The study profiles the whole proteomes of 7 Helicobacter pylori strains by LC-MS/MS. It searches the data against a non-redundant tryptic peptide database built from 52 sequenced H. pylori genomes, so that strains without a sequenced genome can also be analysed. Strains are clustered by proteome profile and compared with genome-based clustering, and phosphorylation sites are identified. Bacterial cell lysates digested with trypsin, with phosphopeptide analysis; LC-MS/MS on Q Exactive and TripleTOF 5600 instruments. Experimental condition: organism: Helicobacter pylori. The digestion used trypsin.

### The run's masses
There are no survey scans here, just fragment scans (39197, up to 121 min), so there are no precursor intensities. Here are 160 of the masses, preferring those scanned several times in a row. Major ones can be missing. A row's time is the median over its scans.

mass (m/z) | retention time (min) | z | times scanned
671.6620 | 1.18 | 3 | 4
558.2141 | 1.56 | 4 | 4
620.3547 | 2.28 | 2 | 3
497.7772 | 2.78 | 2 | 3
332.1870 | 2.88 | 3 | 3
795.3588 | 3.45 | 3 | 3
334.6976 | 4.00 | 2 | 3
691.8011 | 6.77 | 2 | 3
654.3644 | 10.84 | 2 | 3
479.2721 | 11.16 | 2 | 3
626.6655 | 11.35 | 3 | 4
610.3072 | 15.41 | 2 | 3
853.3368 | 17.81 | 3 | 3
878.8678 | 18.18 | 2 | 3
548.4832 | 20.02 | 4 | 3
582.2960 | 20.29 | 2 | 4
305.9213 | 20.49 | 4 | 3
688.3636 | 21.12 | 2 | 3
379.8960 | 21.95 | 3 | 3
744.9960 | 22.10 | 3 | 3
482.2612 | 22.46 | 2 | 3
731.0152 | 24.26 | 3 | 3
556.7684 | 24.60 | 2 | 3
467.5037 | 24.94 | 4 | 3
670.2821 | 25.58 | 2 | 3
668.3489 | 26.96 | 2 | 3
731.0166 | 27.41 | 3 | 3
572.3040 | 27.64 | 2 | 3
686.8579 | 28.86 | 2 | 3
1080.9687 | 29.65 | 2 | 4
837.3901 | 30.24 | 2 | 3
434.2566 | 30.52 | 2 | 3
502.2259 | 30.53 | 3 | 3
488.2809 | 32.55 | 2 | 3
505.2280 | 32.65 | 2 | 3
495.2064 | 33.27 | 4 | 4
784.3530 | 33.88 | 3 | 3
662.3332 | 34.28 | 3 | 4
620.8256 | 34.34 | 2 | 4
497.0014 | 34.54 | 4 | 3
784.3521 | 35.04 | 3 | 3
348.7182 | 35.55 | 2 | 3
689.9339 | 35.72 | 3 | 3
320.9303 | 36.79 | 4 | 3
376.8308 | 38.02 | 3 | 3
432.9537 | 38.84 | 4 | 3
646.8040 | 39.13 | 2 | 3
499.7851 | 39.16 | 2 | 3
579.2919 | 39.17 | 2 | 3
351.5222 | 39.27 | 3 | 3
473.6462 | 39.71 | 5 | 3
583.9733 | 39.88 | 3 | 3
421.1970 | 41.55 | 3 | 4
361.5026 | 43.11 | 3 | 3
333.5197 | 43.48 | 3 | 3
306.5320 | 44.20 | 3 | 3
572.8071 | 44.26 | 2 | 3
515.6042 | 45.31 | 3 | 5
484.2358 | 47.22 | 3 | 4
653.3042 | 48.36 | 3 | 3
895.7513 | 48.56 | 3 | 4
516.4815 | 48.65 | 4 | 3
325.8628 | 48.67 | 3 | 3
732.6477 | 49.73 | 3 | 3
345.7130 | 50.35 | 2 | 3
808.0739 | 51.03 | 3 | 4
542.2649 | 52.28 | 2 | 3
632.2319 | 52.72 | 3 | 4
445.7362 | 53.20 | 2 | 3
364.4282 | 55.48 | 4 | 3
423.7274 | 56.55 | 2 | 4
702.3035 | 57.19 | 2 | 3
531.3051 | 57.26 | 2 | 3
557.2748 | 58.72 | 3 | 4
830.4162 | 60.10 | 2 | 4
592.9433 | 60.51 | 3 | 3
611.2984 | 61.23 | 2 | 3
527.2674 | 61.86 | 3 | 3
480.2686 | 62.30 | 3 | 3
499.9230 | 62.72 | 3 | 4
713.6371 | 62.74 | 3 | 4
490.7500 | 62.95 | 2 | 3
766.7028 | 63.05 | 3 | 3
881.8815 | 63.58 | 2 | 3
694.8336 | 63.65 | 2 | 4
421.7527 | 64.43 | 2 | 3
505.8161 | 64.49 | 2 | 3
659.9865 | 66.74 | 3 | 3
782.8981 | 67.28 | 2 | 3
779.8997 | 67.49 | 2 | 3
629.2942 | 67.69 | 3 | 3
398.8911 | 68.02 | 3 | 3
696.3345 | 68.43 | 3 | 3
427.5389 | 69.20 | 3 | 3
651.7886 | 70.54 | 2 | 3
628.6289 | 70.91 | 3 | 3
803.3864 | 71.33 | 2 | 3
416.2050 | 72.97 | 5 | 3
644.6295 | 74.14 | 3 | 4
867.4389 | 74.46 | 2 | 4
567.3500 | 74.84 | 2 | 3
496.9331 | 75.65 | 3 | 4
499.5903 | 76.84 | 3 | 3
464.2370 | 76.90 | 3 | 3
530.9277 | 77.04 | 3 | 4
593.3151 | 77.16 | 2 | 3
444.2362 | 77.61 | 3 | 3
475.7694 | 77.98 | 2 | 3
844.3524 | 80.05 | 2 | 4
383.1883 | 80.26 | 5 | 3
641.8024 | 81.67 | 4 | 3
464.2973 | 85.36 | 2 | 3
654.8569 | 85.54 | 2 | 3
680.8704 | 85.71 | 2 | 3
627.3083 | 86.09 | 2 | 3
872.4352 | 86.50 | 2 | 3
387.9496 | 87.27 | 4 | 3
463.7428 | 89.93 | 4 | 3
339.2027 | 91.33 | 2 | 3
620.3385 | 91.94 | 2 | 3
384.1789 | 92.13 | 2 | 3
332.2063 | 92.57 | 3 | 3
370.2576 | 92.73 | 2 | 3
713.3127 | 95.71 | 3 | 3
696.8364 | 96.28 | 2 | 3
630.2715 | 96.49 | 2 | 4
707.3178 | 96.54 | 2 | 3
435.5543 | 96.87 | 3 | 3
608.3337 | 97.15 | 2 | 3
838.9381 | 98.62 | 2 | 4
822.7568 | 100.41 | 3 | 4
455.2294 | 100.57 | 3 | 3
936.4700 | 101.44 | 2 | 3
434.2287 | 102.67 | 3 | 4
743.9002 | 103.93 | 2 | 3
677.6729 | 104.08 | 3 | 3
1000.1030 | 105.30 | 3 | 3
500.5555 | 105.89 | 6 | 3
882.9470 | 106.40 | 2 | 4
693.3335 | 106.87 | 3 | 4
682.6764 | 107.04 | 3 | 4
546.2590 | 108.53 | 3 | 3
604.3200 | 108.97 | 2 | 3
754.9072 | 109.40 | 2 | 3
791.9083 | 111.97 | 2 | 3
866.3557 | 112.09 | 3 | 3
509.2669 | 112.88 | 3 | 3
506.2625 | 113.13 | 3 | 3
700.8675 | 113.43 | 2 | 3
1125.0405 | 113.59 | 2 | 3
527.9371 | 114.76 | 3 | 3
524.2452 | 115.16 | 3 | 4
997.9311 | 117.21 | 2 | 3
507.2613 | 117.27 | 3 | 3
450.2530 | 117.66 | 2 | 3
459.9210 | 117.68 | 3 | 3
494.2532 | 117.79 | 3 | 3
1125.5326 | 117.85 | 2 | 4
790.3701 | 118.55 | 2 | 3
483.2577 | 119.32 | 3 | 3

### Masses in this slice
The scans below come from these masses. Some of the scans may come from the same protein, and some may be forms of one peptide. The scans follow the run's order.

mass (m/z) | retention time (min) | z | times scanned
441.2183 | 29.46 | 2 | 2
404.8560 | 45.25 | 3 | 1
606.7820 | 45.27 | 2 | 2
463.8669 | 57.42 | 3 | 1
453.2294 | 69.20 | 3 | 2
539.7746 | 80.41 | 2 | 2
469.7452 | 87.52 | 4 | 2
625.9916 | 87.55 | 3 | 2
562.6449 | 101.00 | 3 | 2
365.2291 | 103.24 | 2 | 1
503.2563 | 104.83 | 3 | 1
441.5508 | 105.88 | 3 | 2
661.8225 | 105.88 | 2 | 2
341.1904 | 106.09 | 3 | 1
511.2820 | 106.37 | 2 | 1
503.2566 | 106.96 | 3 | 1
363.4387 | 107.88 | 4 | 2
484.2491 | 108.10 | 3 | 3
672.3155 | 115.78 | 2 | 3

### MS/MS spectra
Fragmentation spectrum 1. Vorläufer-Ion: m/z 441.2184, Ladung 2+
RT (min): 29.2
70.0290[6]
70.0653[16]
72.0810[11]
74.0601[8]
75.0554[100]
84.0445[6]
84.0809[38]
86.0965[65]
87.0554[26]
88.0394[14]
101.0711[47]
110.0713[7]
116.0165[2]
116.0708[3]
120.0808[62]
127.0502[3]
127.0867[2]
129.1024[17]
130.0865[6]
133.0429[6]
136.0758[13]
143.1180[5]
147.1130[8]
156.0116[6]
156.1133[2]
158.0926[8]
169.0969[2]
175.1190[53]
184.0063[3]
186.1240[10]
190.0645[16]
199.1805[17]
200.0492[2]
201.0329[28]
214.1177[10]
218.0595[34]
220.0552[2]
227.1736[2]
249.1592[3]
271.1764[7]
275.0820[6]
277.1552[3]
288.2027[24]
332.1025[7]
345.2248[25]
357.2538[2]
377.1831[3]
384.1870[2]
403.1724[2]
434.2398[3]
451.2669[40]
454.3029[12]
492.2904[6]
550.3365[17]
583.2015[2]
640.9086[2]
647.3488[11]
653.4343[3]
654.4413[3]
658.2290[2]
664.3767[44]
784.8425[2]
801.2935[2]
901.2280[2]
Match: GC[+57.0215]NVYIR
Match confidence: 99%
Source protein: Formamidase (amiF, O25836)
Labelled peaks: {"72.0810": "imm(V)", "86.0965": "imm(L/I)", "87.0554": "imm(N)", "133.0429": "imm(C(cam))", "136.0758": "imm(Y)", "158.0926": "y1-NH3+", "175.1190": "y1+", "190.0645": "a2+", "200.0492": "b2-H2O+", "218.0595": "b2+", "271.1764": "y2-NH3+", "288.2027": "y2+", "332.1025": "b3+", "377.1831": "internal-NVY", "434.2398": "y3-NH3+", "451.2669": "y3+", "550.3365": "y4+", "647.3488": "y5-NH3+", "664.3767": "y5+"}

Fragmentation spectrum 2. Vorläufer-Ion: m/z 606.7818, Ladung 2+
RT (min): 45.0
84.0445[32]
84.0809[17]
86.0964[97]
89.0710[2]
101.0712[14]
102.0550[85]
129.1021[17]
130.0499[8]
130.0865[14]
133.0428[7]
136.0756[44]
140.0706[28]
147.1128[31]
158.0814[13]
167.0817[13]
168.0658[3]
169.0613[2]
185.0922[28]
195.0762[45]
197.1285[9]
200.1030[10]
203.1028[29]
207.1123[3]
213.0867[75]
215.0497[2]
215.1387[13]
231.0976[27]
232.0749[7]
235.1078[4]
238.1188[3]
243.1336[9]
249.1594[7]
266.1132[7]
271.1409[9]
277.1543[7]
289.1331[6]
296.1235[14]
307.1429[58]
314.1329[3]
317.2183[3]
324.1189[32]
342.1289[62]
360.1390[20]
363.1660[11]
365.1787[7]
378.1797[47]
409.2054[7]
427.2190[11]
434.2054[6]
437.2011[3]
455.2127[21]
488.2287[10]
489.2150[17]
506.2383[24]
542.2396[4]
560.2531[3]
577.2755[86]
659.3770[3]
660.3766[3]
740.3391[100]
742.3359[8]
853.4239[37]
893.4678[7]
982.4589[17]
Match: ETELYAQAC[+57.0215]K
Match confidence: 99%
Source protein: a variant or close relative of Formamidase (amiF, O25836)
Labelled peaks: {"84.0445": "imm(E-H2O)", "84.0809": "imm(K-NH3)", "86.0964": "imm(L/I)", "101.0712": "imm(Q)", "102.0550": "a1+", "129.1021": "y1-H2O+", "130.0865": "y1-NH3+", "133.0428": "imm(C(cam))", "136.0756": "imm(Y)", "147.1128": "y1+", "200.1030": "internal-AQ", "203.1028": "a2+", "207.1123": "internal-YA-CO", "213.0867": "b2-H2O+", "215.1387": "internal-EL-CO", "231.0976": "b2+", "232.0749": "internal-AC[+57.0215]", "235.1078": "internal-YA", "243.1336": "internal-EL", "249.1594": "internal-LY-CO", "271.1409": "internal-AQA", "277.1543": "internal-LY", "289.1331": "y2-H2O+", "307.1429": "y2+", "342.1289": "b3-H2O+", "360.1390": "b3+", "363.1660": "internal-YAQ", "378.1797": "y3+", "427.2190": "y7++", "434.2054": "internal-YAQA", "455.2127": "b4-H2O+", "488.2287": "y4-H2O+", "489.2150": "y4-NH3+", "506.2383": "y4+", "560.2531": "y5-NH3+", "577.2755": "y5+", "740.3391": "y6+", "853.4239": "y7+", "982.4589": "y8+"}

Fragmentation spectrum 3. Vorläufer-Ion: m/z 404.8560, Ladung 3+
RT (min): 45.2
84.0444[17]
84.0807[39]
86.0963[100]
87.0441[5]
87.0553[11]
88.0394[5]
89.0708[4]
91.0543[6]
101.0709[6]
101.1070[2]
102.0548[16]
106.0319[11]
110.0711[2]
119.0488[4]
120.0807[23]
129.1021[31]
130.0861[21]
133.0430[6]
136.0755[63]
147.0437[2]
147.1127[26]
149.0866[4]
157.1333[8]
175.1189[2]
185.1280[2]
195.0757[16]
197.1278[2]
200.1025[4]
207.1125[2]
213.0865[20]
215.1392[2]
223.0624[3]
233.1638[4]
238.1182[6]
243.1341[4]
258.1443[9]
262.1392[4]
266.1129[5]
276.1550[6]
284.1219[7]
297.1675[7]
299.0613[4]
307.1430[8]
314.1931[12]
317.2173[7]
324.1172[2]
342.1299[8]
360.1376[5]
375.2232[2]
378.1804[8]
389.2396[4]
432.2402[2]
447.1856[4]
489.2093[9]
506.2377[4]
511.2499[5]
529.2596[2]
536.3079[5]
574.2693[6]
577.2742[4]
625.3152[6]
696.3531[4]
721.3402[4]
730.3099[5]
The same neutral mass as scan 2, in a different charge state and at about the same time. Shared peaks include that scan's b3+, y1+, y2+, y3+, y4+ and y5+.
Match: ETELYAQAC[+57.0215]K
Match confidence: 99%
Source protein: a variant or close relative of Formamidase (amiF, O25836)
Labelled peaks: {"84.0444": "imm(E-H2O)", "84.0807": "imm(K-NH3)", "86.0963": "imm(L/I)", "101.0709": "imm(Q)", "101.1070": "imm(K)", "102.0548": "a1+", "129.1021": "y1-H2O+", "130.0861": "y1-NH3+", "133.0430": "imm(C(cam))", "136.0755": "imm(Y)", "147.1127": "y1+", "200.1025": "internal-AQ", "213.0865": "b2-H2O+", "215.1392": "internal-EL-CO", "243.1341": "internal-EL", "307.1430": "y2+", "342.1299": "b3-H2O+", "360.1376": "b3+", "378.1804": "y3+", "489.2093": "y4-NH3+", "506.2377": "y4+", "577.2742": "y5+"}

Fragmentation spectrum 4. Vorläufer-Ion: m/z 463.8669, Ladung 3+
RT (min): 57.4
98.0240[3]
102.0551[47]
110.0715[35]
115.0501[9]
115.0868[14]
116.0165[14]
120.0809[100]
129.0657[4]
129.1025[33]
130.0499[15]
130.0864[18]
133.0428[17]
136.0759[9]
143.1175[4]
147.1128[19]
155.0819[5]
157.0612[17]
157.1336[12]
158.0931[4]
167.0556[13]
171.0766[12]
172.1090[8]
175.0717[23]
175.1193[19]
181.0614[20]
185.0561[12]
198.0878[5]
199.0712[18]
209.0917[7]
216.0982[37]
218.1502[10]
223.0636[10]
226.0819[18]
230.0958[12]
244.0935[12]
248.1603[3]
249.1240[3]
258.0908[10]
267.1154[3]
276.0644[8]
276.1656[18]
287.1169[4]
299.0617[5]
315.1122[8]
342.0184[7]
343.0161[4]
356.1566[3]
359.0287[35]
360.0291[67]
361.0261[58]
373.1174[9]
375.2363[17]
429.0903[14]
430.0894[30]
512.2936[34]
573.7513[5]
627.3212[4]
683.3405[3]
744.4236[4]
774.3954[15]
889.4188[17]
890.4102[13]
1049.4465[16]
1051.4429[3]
Match: NEPC[+57.0215]DFDHVTR
Match confidence: 99%
Source protein: DNA methyltransferase (EGV97_02470, A0A7Z6V0X7)
Labelled peaks: {"102.0551": "imm(E)", "110.0715": "imm(H)", "120.0809": "imm(F)", "133.0428": "imm(C(cam))", "158.0931": "y1-NH3+", "175.1193": "y1+", "216.0982": "a2+", "226.0819": "b2-H2O+", "244.0935": "b2+", "276.1656": "y2+", "373.1174": "internal-PC[+57.0215]D", "375.2363": "y3+", "512.2936": "y4+", "573.7513": "y9++", "627.3212": "y5+", "774.3954": "y6+", "889.4188": "y7+", "1049.4465": "y8+"}

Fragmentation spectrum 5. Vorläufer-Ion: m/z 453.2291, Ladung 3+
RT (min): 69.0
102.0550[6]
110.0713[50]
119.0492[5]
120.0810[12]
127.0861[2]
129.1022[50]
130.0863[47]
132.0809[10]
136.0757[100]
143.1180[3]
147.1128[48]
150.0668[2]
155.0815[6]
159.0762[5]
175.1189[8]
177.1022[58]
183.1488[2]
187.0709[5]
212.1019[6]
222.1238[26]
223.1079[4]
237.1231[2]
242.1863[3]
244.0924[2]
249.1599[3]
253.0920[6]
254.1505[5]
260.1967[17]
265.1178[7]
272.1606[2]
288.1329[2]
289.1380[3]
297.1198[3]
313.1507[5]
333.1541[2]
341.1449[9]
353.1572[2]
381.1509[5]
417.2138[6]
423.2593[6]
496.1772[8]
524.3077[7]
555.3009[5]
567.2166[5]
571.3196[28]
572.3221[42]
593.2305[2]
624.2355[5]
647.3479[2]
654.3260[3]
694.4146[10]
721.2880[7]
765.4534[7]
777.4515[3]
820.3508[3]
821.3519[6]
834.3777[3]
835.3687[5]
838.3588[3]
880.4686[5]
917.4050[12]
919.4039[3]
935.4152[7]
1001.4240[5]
Match: PGGEHDAGLTYIK
Match confidence: 99%
Source protein: Formamidase (amiF, O25836)
Labelled peaks: {"102.0550": "imm(E)", "110.0713": "imm(H)", "127.0861": "a2+", "129.1022": "y1-H2O+", "130.0863": "y1-NH3+", "136.0757": "imm(Y)", "147.1128": "y1+", "155.0815": "b2+", "159.0762": "internal-GE-CO", "187.0709": "internal-GE", "212.1019": "b3+", "237.1231": "internal-TY-CO", "242.1863": "y2-H2O+", "244.0924": "internal-GGE", "253.0920": "internal-HD", "254.1505": "internal-GLT-H2O", "260.1967": "y2+", "265.1178": "internal-TY", "272.1606": "internal-GLT", "297.1198": "b6++", "313.1507": "a4+", "341.1449": "b4+", "381.1509": "internal-GGEH", "423.2593": "y3+", "524.3077": "y4+", "593.2305": "b6+", "694.4146": "y6+", "721.2880": "b8+", "765.4534": "y7+", "834.3777": "b9+", "880.4686": "y8+", "917.4050": "b10-H2O+", "935.4152": "b10+"}

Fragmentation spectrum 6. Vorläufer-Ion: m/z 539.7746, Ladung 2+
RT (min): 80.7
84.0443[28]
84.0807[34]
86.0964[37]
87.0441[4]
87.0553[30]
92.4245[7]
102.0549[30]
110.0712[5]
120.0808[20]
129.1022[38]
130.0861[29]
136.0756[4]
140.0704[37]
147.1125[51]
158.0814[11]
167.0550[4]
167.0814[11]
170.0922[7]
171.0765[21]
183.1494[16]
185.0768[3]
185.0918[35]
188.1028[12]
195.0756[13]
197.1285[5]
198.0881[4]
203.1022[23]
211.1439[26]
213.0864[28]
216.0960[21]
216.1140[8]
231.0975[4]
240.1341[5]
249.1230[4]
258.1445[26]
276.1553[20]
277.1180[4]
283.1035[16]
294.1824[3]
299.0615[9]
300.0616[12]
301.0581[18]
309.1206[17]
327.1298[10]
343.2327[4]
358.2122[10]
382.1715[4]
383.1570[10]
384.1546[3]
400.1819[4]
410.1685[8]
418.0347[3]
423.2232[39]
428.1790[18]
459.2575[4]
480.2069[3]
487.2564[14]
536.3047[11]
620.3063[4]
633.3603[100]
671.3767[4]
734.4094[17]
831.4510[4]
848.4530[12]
Match: ETNTPLFEK
Match confidence: 99%
Source protein: Motility associated factor glycosyltransferase family protein (F7218_01795, A0A7K1NYX0)
Labelled peaks: {"84.0443": "imm(E-H2O)", "84.0807": "imm(K-NH3)", "86.0964": "imm(L/I)", "87.0553": "imm(N)", "102.0549": "a1+", "120.0808": "imm(F)", "129.1022": "y1-H2O+", "130.0861": "y1-NH3+", "147.1125": "y1+", "183.1494": "internal-PL-CO", "188.1028": "internal-TN-CO", "198.0881": "internal-TN-H2O", "203.1022": "a2+", "211.1439": "internal-PL", "213.0864": "b2-H2O+", "216.0960": "internal-TN", "231.0975": "b2+", "249.1230": "internal-FE-CO", "258.1445": "y2-H2O+", "276.1553": "y2+", "277.1180": "internal-FE", "327.1298": "b3-H2O+", "358.2122": "internal-PLF", "423.2232": "y3+", "428.1790": "b4-H2O+", "459.2575": "internal-TPLF", "487.2564": "internal-PLFE", "536.3047": "y4+", "633.3603": "y5+", "734.4094": "y6+", "848.4530": "y7+"}

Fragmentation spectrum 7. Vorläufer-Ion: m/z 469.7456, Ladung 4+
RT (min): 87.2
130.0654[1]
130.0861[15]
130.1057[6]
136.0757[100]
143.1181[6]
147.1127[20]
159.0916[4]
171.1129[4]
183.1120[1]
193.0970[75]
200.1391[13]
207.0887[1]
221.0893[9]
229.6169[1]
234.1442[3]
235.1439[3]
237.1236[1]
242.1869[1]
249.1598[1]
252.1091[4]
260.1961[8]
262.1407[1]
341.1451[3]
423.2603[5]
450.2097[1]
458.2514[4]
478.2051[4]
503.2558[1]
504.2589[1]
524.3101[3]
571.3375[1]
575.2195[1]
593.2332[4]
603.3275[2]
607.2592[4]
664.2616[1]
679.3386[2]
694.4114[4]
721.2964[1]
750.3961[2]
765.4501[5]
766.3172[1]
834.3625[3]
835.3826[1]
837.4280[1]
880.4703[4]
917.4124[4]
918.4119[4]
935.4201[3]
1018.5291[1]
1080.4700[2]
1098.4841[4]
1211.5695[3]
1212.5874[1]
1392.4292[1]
Compared with scan 5, this peptide measures about 518.29 Da heavier. Shared peaks include that scan's y1+, y2+, y3+, y4+, y6+, y7+ and y8+.
Match: GYVAKPGGEHDAGLTYIK
Match confidence: 99%
Source protein: Formamidase (amiF, O25836)
Labelled peaks: {"130.0861": "y1-NH3+", "136.0757": "imm(Y)", "143.1181": "internal-VA-CO", "147.1127": "y1+", "171.1129": "internal-VA", "193.0970": "a2+", "200.1391": "internal-AK", "221.0893": "b2+", "242.1869": "y2-H2O+", "260.1961": "y2+", "341.1451": "internal-PGGE", "423.2603": "y3+", "478.2051": "internal-PGGEH", "524.3101": "y4+", "593.2332": "internal-PGGEHD", "679.3386": "y13++", "694.4114": "y6+", "765.4501": "y7+", "880.4703": "y8+"}

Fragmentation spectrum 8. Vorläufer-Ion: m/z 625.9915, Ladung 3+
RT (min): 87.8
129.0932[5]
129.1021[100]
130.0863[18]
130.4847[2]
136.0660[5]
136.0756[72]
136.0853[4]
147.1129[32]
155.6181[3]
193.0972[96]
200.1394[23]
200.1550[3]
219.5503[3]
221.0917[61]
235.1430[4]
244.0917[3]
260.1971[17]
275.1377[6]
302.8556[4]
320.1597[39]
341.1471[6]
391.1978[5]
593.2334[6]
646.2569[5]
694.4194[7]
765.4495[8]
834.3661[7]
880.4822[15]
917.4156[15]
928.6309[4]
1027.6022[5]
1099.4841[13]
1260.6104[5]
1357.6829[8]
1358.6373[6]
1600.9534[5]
Same neutral mass as scan 7, at another charge. Recurring here: scan 7's b2+, y1+, y2+, y6+, y7+ and y8+.
Match: GYVAKPGGEHDAGLTYIK
Match confidence: 99%
Source protein: Formamidase (amiF, O25836)
Labelled peaks: {"129.1021": "y1-H2O+", "130.0863": "y1-NH3+", "136.0756": "imm(Y)", "147.1129": "y1+", "193.0972": "a2+", "200.1394": "internal-AK", "221.0917": "b2+", "244.0917": "internal-GGE", "260.1971": "y2+", "320.1597": "b3+", "341.1471": "internal-PGGE", "391.1978": "b4+", "593.2334": "internal-PGGEHD", "694.4194": "y6+", "765.4495": "y7+", "880.4822": "y8+", "1260.6104": "y12+", "1357.6829": "y13+"}

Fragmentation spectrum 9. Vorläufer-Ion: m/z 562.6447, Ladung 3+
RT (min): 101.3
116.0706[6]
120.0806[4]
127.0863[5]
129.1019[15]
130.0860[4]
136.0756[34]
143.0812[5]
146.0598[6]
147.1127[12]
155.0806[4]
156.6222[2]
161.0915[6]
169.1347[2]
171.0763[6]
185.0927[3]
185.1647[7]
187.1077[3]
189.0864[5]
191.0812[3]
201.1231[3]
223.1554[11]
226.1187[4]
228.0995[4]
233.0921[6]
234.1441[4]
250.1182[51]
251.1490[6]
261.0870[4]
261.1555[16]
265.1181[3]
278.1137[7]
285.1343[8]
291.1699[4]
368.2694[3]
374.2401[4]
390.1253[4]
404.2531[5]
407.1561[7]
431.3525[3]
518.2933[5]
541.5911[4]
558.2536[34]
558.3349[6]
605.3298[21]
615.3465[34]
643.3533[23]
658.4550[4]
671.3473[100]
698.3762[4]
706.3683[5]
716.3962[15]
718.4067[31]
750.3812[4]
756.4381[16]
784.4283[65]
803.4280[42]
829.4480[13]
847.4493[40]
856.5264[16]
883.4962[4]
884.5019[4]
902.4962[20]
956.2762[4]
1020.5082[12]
Match: NRDTAIIVSTGPSLNK
Match confidence: 99%
Source protein: Motility associated factor glycosyltransferase family protein (F7218_01795, A0A7K1NYX0)
Labelled peaks: {"127.0863": "internal-GP-CO", "129.1019": "y1-H2O+", "130.0860": "y1-NH3+", "147.1127": "y1+", "155.0806": "internal-GP", "161.0915": "internal-ST-CO", "171.0763": "internal-ST-H2O", "185.0927": "internal-PS", "187.1077": "internal-VS", "189.0864": "internal-ST", "201.1231": "internal-SL", "261.1555": "y2+", "374.2401": "y3+", "615.3465": "y6+", "643.3533": "a6+", "671.3473": "b6+", "698.3762": "y7-H2O+", "716.3962": "y7+", "756.4381": "a7+", "784.4283": "b7+", "803.4280": "y8+", "883.4962": "b8+", "884.5019": "b8+ M+1", "902.4962": "y9+"}

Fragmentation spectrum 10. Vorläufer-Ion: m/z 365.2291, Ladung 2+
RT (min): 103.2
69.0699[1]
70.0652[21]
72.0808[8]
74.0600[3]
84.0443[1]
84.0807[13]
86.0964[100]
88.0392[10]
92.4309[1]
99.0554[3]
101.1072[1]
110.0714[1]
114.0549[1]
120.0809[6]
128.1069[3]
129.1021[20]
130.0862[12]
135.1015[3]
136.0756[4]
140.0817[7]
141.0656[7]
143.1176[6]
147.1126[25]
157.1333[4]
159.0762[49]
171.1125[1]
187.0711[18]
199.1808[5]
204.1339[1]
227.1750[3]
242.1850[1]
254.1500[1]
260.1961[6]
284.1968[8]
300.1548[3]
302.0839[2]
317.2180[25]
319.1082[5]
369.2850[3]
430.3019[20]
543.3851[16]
Match: DALIGIK
Match confidence: 98%
Source protein: Motility associated factor glycosyltransferase family protein (F7218_01795, A0A7K1NYX0)
Labelled peaks: {"84.0807": "imm(K-NH3)", "86.0964": "imm(L/I)", "88.0392": "a1+", "101.1072": "imm(K)", "129.1021": "y1-H2O+", "130.0862": "y1-NH3+", "143.1176": "internal-IG-CO", "147.1126": "y1+", "159.0762": "a2+", "171.1125": "internal-IG", "187.0711": "b2+", "199.1808": "internal-LI-CO", "227.1750": "internal-LI", "242.1850": "y2-H2O+", "260.1961": "y2+", "284.1968": "internal-LIG", "300.1548": "b3+", "317.2180": "y3+", "430.3019": "y4+", "543.3851": "y5+"}

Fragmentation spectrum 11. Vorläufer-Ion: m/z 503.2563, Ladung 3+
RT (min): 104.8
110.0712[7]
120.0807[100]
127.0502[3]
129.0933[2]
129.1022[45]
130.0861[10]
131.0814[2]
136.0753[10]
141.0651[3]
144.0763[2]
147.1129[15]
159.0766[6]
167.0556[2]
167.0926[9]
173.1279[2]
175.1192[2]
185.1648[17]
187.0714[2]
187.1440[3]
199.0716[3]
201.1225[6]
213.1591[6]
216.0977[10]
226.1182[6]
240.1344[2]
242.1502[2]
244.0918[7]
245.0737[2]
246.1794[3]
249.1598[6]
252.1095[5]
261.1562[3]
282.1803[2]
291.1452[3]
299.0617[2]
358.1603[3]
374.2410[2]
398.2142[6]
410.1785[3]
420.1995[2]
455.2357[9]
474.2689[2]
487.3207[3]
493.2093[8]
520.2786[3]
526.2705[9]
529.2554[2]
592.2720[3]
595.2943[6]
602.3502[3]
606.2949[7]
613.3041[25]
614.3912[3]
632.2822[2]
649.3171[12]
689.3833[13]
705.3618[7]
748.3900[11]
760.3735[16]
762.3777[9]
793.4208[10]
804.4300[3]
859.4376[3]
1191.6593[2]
Match: no confident match

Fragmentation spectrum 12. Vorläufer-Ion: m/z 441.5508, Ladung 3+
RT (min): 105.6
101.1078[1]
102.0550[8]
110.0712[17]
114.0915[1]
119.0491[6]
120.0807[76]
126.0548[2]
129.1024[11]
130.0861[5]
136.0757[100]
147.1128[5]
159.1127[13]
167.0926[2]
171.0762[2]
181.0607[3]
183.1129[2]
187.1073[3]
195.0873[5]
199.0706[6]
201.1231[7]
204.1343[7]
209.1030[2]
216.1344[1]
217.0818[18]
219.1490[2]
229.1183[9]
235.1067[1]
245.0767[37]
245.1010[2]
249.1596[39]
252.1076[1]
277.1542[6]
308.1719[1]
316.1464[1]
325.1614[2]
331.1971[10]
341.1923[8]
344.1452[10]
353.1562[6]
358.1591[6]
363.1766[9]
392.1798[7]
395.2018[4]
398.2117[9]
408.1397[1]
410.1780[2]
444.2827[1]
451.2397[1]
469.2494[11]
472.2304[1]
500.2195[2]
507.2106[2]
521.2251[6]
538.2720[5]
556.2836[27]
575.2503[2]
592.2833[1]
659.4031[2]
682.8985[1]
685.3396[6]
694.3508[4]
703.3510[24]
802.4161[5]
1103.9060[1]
Match: YIDEVFSAGHGK
Match confidence: 99%
Source protein: NAD(P)H-dependent oxidoreductase (F7218_07480, A0A5M8VN75)
Labelled peaks: {"101.1078": "imm(K)", "102.0550": "imm(E)", "110.0712": "imm(H)", "120.0807": "imm(F)", "129.1024": "y1-H2O+", "130.0861": "y1-NH3+", "136.0757": "imm(Y)", "147.1128": "y1+", "167.0926": "internal-GH-CO", "187.1073": "y2-NH3+", "195.0873": "internal-GH", "201.1231": "internal-ID-CO", "204.1343": "y2+", "217.0818": "internal-DE-CO", "229.1183": "internal-ID", "235.1067": "internal-FS", "245.0767": "internal-DE", "249.1596": "a2+", "252.1076": "internal-GHG", "277.1542": "b2+", "341.1923": "y3+", "344.1452": "internal-DEV", "353.1562": "internal-SAGH", "358.1591": "internal-IDE", "392.1798": "b3+", "398.2117": "y4+", "469.2494": "y5+", "521.2251": "b4+", "538.2720": "y6-H2O+", "556.2836": "y6+", "685.3396": "y7-H2O+", "703.3510": "y7+", "802.4161": "y8+"}

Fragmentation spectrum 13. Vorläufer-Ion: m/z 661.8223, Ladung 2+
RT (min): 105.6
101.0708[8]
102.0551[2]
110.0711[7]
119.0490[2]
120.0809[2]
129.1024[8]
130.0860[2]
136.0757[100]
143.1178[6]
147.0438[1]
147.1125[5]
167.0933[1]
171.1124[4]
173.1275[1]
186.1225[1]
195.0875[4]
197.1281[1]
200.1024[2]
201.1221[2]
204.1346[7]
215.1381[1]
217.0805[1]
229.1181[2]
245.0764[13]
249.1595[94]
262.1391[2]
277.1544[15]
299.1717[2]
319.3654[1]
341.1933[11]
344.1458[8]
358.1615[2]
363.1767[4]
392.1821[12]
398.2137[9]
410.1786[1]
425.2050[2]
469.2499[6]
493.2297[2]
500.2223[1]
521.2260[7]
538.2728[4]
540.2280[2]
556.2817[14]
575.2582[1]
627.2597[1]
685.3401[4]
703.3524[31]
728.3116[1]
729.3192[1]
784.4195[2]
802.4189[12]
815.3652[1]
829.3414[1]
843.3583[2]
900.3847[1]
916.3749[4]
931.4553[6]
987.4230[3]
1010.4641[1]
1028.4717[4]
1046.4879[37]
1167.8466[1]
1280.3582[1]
Same neutral mass as scan 12, in a different charge state and at about the same time. Recurring here: that scan's y1+, y2+, y3+, y4+, y5+, y6+, y7+ and y8+.
Match: YIDEVFSAGHGK
Match confidence: 99%
Source protein: NAD(P)H-dependent oxidoreductase (F7218_07480, A0A5M8VN75)
Labelled peaks: {"102.0551": "imm(E)", "110.0711": "imm(H)", "120.0809": "imm(F)", "129.1024": "y1-H2O+", "130.0860": "y1-NH3+", "136.0757": "imm(Y)", "147.1125": "y1+", "167.0933": "internal-GH-CO", "186.1225": "y2-H2O+", "195.0875": "internal-GH", "201.1221": "internal-ID-CO", "204.1346": "y2+", "217.0805": "internal-DE-CO", "229.1181": "internal-ID", "245.0764": "internal-DE", "249.1595": "a2+", "277.1544": "b2+", "341.1933": "y3+", "344.1458": "internal-DEV", "358.1615": "internal-IDE", "392.1821": "b3+", "398.2137": "y4+", "469.2499": "y5+", "493.2297": "a4+", "521.2260": "b4+", "538.2728": "y6-H2O+", "556.2817": "y6+", "685.3401": "y7-H2O+", "703.3524": "y7+", "802.4189": "y8+", "931.4553": "y9+", "1028.4717": "y10-H2O+", "1046.4879": "y10+"}

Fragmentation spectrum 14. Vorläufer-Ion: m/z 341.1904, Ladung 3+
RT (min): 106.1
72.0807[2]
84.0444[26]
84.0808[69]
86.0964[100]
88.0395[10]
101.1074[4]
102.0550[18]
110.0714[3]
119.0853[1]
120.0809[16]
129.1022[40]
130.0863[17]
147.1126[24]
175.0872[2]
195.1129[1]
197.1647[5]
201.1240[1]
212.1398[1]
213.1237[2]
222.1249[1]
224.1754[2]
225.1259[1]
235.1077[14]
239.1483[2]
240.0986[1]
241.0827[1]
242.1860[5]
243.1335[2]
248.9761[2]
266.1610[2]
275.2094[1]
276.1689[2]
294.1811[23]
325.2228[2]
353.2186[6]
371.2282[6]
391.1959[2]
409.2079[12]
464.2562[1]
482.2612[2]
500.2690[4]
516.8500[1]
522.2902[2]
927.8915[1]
Match: KLEELDFK
Match confidence: 99%
Source protein: Motility associated factor glycosyltransferase family protein (F7218_01795, A0A7K1NYX0)
Labelled peaks: {"84.0444": "imm(E-H2O)", "84.0808": "imm(K-NH3)", "86.0964": "imm(L/I)", "88.0395": "imm(D)", "101.1074": "a1+", "102.0550": "imm(E)", "120.0809": "imm(F)", "129.1022": "y1-H2O+", "130.0863": "y1-NH3+", "147.1126": "y1+", "224.1754": "b2-H2O+", "242.1860": "b2+", "243.1335": "internal-LE", "276.1689": "y2-H2O+", "294.1811": "y2+", "353.2186": "b3-H2O+", "371.2282": "b3+", "391.1959": "y3-H2O+", "409.2079": "y3+", "482.2612": "b4-H2O+", "500.2690": "b4+", "522.2902": "y4+"}

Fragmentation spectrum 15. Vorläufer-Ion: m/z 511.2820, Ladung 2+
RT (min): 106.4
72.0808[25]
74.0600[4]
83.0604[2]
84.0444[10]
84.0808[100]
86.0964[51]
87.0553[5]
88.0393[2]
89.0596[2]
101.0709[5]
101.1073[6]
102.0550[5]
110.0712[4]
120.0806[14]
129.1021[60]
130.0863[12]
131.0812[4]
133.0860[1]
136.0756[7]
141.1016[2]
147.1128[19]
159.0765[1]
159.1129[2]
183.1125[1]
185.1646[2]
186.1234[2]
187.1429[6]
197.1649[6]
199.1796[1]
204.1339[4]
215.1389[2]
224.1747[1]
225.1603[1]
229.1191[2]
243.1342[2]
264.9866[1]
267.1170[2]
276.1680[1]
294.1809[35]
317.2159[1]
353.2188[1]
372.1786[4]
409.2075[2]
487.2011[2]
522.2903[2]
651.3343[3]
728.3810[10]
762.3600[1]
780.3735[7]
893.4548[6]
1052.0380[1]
The same neutral mass as scan 14, at another charge and at about the same time. Recurring here: that scan's y1+, y2+, y3+ and y4+.
Match: KLEELDFK
Match confidence: 99%
Source protein: Motility associated factor glycosyltransferase family protein (F7218_01795, A0A7K1NYX0)
Labelled peaks: {"84.0444": "imm(E-H2O)", "84.0808": "imm(K-NH3)", "86.0964": "imm(L/I)", "88.0393": "imm(D)", "101.1073": "a1+", "102.0550": "imm(E)", "120.0806": "imm(F)", "129.1021": "y1-H2O+", "130.0863": "y1-NH3+", "147.1128": "y1+", "224.1747": "b2-H2O+", "225.1603": "b2-NH3+", "276.1680": "y2-H2O+", "294.1809": "y2+", "353.2188": "b3-H2O+", "372.1786": "internal-LEE", "409.2075": "y3+", "487.2011": "internal-EELD", "522.2903": "y4+", "651.3343": "y5+", "728.3810": "b6+", "762.3600": "y6-H2O+", "780.3735": "y6+", "893.4548": "y7+"}

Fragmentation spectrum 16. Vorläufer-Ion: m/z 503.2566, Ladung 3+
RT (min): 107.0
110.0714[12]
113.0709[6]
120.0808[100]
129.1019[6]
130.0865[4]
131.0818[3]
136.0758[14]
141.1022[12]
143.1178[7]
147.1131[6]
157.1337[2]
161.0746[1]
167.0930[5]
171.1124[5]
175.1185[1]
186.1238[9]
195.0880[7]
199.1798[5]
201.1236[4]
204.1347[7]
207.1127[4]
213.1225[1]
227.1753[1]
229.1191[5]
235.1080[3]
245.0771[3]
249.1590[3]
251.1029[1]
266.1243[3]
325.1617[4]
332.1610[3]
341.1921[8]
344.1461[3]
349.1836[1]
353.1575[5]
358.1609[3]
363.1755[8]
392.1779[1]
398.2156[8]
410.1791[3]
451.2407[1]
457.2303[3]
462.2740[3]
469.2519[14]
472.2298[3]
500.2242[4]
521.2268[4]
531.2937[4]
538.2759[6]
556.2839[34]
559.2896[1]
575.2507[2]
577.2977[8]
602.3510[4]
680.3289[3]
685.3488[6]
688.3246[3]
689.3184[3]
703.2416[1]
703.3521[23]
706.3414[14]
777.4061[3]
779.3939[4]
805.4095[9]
Against scan 12, this peptide measures about 185.12 Da heavier. The peaks in common include scan 12's y1+, y2+, y3+, y4+, y5+, y6+ and y7+. Shifted by that mass: scan 12's b2+ to 462.2740 (b3+ here), b3+ to 577.2977 (b4+ here), b4+ to 706.3414 (b5+ here).
Match: [+57.0215]-KYIDEVFSAGHGK
Match confidence: 85%
Source protein: NAD(P)H-dependent oxidoreductase (F7218_07480, A0A5M8VN75)
Labelled peaks: {"110.0714": "imm(H)", "120.0808": "imm(F)", "129.1019": "y1-H2O+", "130.0865": "y1-NH3+", "136.0758": "imm(Y)", "147.1131": "y1+", "167.0930": "internal-GH-CO", "186.1238": "b1+", "195.0880": "internal-GH", "201.1236": "internal-ID-CO", "204.1347": "y2+", "207.1127": "internal-FS-CO", "229.1191": "internal-ID", "235.1080": "internal-FS", "245.0771": "internal-DE", "266.1243": "internal-AGH", "332.1610": "b2-NH3+", "341.1921": "y3+", "344.1461": "internal-DEV", "349.1836": "b2+", "353.1575": "internal-SAGH", "358.1609": "internal-IDE", "398.2156": "y4+", "457.2303": "y9-H2O++", "462.2740": "b3+", "469.2519": "y5+", "521.2268": "internal-YIDE", "538.2759": "y6-H2O+", "556.2839": "y6+", "559.2896": "b4-H2O+", "577.2977": "b4+", "685.3488": "y7-H2O+", "688.3246": "b5-H2O+", "689.3184": "b5-NH3+", "703.3521": "y7+", "706.3414": "b5+", "805.4095": "b6+"}

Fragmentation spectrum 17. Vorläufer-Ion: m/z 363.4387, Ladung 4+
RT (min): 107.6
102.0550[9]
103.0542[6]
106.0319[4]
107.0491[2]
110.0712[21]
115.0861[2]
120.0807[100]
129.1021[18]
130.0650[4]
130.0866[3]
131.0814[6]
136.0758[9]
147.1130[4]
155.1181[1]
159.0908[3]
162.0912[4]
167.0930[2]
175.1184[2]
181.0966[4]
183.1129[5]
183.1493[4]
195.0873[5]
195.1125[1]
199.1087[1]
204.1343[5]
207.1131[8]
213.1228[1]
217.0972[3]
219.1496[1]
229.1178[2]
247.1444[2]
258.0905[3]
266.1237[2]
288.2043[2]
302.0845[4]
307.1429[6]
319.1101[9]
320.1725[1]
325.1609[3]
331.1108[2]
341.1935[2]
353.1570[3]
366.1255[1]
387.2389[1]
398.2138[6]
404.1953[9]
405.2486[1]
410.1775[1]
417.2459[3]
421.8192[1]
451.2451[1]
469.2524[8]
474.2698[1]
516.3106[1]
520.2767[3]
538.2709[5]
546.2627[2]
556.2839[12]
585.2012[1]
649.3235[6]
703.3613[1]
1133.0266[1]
Against scan 16, the neutral mass is about 57.02 Da lighter. The peaks in common include that scan's y1+, y2+, y3+, y4+, y5+ and y6+. Shifted by that mass: that scan's b3+ to 405.2486, b4+ to 520.2767, b5+ to 649.3235.
Match: KYIDEVFSAGHGK
Match confidence: 99%
Source protein: NAD(P)H-dependent oxidoreductase (F7218_07480, A0A5M8VN75)
Labelled peaks: {"102.0550": "imm(E)", "110.0712": "imm(H)", "120.0807": "imm(F)", "129.1021": "y1-H2O+", "130.0866": "y1-NH3+", "136.0758": "imm(Y)", "147.1130": "y1+", "167.0930": "internal-GH-CO", "195.0873": "internal-GH", "204.1343": "y2+", "219.1496": "internal-VF-CO", "229.1178": "internal-ID", "247.1444": "internal-VF", "266.1237": "internal-AGH", "325.1609": "b5++", "341.1935": "y3+", "353.1570": "internal-SAGH", "387.2389": "b3-H2O+", "398.2138": "y4+", "405.2486": "b3+", "469.2524": "y5+", "520.2767": "b4+", "538.2709": "y6-H2O+", "556.2839": "y6+", "649.3235": "b5+"}

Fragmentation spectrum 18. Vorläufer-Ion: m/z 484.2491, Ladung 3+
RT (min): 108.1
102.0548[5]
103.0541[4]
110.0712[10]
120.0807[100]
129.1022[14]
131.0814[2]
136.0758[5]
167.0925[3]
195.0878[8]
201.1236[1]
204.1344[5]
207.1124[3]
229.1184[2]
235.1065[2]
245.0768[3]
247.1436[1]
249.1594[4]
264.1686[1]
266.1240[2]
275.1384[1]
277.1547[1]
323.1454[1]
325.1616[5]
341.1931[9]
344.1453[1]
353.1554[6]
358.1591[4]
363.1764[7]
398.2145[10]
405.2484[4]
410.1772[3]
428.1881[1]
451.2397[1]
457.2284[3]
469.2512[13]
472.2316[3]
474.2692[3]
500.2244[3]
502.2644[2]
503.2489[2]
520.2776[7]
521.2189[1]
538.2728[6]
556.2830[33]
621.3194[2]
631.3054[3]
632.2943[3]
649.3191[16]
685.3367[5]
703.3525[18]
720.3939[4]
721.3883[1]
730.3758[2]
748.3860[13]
Same neutral mass as scan 17, in a different charge state and at about the same time. Shared peaks include that scan's b4+, b5+, b5++, y2+, y3+, y4+, y5+ and y6+.
Match: KYIDEVFSAGHGK
Match confidence: 99%
Source protein: NAD(P)H-dependent oxidoreductase (F7218_07480, A0A5M8VN75)
Labelled peaks: {"102.0548": "imm(E)", "110.0712": "imm(H)", "120.0807": "imm(F)", "129.1022": "y1-H2O+", "136.0758": "imm(Y)", "167.0925": "internal-GH-CO", "195.0878": "internal-GH", "201.1236": "internal-ID-CO", "204.1344": "y2+", "207.1124": "internal-FS-CO", "229.1184": "internal-ID", "235.1065": "internal-FS", "245.0768": "internal-DE", "247.1436": "internal-VF", "249.1594": "internal-YI-CO", "264.1686": "a2+", "266.1240": "internal-AGH", "275.1384": "b2-NH3+", "277.1547": "internal-YI", "323.1454": "internal-AGHG", "325.1616": "b5++", "341.1931": "y3+", "344.1453": "internal-DEV", "353.1554": "internal-SAGH", "358.1591": "internal-IDE", "398.2145": "y4+", "405.2484": "b3+", "457.2284": "y9-H2O++", "469.2512": "y5+", "502.2644": "b4-H2O+", "503.2489": "b4-NH3+", "520.2776": "b4+", "538.2728": "y6-H2O+", "556.2830": "y6+", "621.3194": "a5+", "631.3054": "b5-H2O+", "632.2943": "b5-NH3+", "649.3191": "b5+", "685.3367": "y7-H2O+", "703.3525": "y7+", "720.3939": "a6+", "730.3758": "b6-H2O+", "748.3860": "b6+"}

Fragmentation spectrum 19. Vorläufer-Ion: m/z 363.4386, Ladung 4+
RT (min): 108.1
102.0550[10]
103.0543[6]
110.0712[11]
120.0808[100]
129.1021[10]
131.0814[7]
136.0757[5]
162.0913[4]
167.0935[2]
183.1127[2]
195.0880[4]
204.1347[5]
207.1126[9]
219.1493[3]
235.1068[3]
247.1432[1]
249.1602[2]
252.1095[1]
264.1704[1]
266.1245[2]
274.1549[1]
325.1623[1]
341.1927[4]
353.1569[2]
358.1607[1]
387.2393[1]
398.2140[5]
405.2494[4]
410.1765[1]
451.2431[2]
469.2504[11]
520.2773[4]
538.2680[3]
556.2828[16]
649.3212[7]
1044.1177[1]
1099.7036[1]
The same neutral mass as scan 18, at another charge and at about the same time. Recurring here: scan 18's b4+, b5+, b5++, y2+, y3+, y4+, y5+ and y6+.
Match: KYIDEVFSAGHGK
Match confidence: 99%
Source protein: NAD(P)H-dependent oxidoreductase (F7218_07480, A0A5M8VN75)
Labelled peaks: {"102.0550": "imm(E)", "110.0712": "imm(H)", "120.0808": "imm(F)", "129.1021": "y1-H2O+", "136.0757": "imm(Y)", "167.0935": "internal-GH-CO", "195.0880": "internal-GH", "204.1347": "y2+", "207.1126": "internal-FS-CO", "219.1493": "internal-VF-CO", "235.1068": "internal-FS", "247.1432": "internal-VF", "252.1095": "internal-GHG", "264.1704": "a2+", "266.1245": "internal-AGH", "274.1549": "b2-H2O+", "325.1623": "b5++", "341.1927": "y3+", "353.1569": "internal-SAGH", "358.1607": "internal-IDE", "387.2393": "b3-H2O+", "398.2140": "y4+", "405.2494": "b3+", "469.2504": "y5+", "520.2773": "b4+", "538.2680": "y6-H2O+", "556.2828": "y6+", "649.3212": "b5+"}

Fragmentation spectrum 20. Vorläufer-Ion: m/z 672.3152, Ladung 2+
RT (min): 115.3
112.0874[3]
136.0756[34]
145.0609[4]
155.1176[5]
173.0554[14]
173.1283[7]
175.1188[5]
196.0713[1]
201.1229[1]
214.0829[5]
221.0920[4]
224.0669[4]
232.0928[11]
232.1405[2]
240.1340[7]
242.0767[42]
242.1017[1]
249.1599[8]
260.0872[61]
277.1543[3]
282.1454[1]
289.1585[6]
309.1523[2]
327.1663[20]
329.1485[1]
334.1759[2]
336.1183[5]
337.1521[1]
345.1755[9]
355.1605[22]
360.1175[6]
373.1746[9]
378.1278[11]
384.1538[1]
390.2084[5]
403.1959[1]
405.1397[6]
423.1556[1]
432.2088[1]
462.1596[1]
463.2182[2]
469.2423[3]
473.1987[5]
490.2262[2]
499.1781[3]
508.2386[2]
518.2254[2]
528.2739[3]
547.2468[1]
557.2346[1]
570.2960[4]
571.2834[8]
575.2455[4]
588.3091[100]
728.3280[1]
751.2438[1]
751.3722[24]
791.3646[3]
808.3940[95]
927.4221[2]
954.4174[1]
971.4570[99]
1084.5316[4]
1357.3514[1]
Match: DGSIYGYPTTGGR
Match confidence: 99%
Source protein: Formamidase (amiF, O25836)
Labelled peaks: {"112.0874": "imm(R-NH3)", "136.0756": "imm(Y)", "145.0609": "a2+", "173.0554": "b2+", "173.1283": "internal-SI-CO", "175.1188": "y1+", "201.1229": "internal-SI", "221.0920": "internal-YG", "232.0928": "a3+", "232.1405": "y2+", "242.0767": "b3-H2O+", "249.1599": "internal-IY-CO", "260.0872": "b3+", "277.1543": "internal-IY", "289.1585": "y3+", "334.1759": "internal-IYG", "345.1755": "a4+", "355.1605": "b4-H2O+", "373.1746": "b4+", "384.1538": "internal-YGY", "390.2084": "y4+", "463.2182": "internal-YPTT", "518.2254": "b5-H2O+", "570.2960": "y6-H2O+", "571.2834": "y6-NH3+", "575.2455": "b6-H2O+", "588.3091": "y6+", "751.3722": "y7+", "791.3646": "y8-NH3+", "808.3940": "y8+", "954.4174": "b9+", "971.4570": "y9+", "1084.5316": "y10+"}

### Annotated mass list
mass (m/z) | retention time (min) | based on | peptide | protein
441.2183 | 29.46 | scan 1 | GC[+57.0215]NVYIR | amiF
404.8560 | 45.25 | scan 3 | ETELYAQAC[+57.0215]K | a variant or close relative of amiF
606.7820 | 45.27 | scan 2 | ETELYAQAC[+57.0215]K | a variant or close relative of amiF
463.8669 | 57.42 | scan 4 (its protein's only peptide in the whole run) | NEPC[+57.0215]DFDHVTR | DNA methyltransferase (A0A7Z6V0X7) (rests on one peptide)
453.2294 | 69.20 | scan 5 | PGGEHDAGLTYIK | amiF
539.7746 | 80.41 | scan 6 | ETNTPLFEK | Motility associated factor glycosyltransferase family protein (A0A7K1NYX0)
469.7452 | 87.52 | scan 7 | GYVAKPGGEHDAGLTYIK | amiF
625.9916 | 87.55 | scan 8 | GYVAKPGGEHDAGLTYIK | amiF
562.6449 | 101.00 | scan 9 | NRDTAIIVSTGPSLNK | Motility associated factor glycosyltransferase family protein (A0A7K1NYX0)
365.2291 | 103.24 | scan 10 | DALIGIK | Motility associated factor glycosyltransferase family protein (A0A7K1NYX0)
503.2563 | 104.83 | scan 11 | not assigned | -
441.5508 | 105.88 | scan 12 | YIDEVFSAGHGK | NAD(P)H-dependent oxidoreductase (A0A5M8VN75)
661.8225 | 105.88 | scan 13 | YIDEVFSAGHGK | NAD(P)H-dependent oxidoreductase (A0A5M8VN75)
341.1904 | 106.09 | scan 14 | KLEELDFK | Motility associated factor glycosyltransferase family protein (A0A7K1NYX0)
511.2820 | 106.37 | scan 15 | KLEELDFK | Motility associated factor glycosyltransferase family protein (A0A7K1NYX0)
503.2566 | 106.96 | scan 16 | [+57.0215]-KYIDEVFSAGHGK | NAD(P)H-dependent oxidoreductase (A0A5M8VN75)
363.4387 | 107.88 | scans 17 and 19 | KYIDEVFSAGHGK | NAD(P)H-dependent oxidoreductase (A0A5M8VN75)
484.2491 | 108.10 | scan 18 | KYIDEVFSAGHGK | NAD(P)H-dependent oxidoreductase (A0A5M8VN75)
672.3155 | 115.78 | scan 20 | DGSIYGYPTTGGR | amiF

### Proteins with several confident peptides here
- Scans 1, 2, 3, 5, 7, 8 and 20: 5 peptides of Formamidase (amiF, O25836) or of its close relatives.
- Scans 6, 9, 10, 14 and 15: 4 peptides of Motility associated factor glycosyltransferase family protein (F7218_01795, A0A7K1NYX0). These scans cover residues 49-57, 200-206, 230-245 and 531-538 of its 628 residues.
- Scans 12, 13, 16, 17, 18 and 19: 2 peptides of NAD(P)H-dependent oxidoreductase (F7218_07480, A0A5M8VN75). These scans cover residues 80-92 of its 194 residues.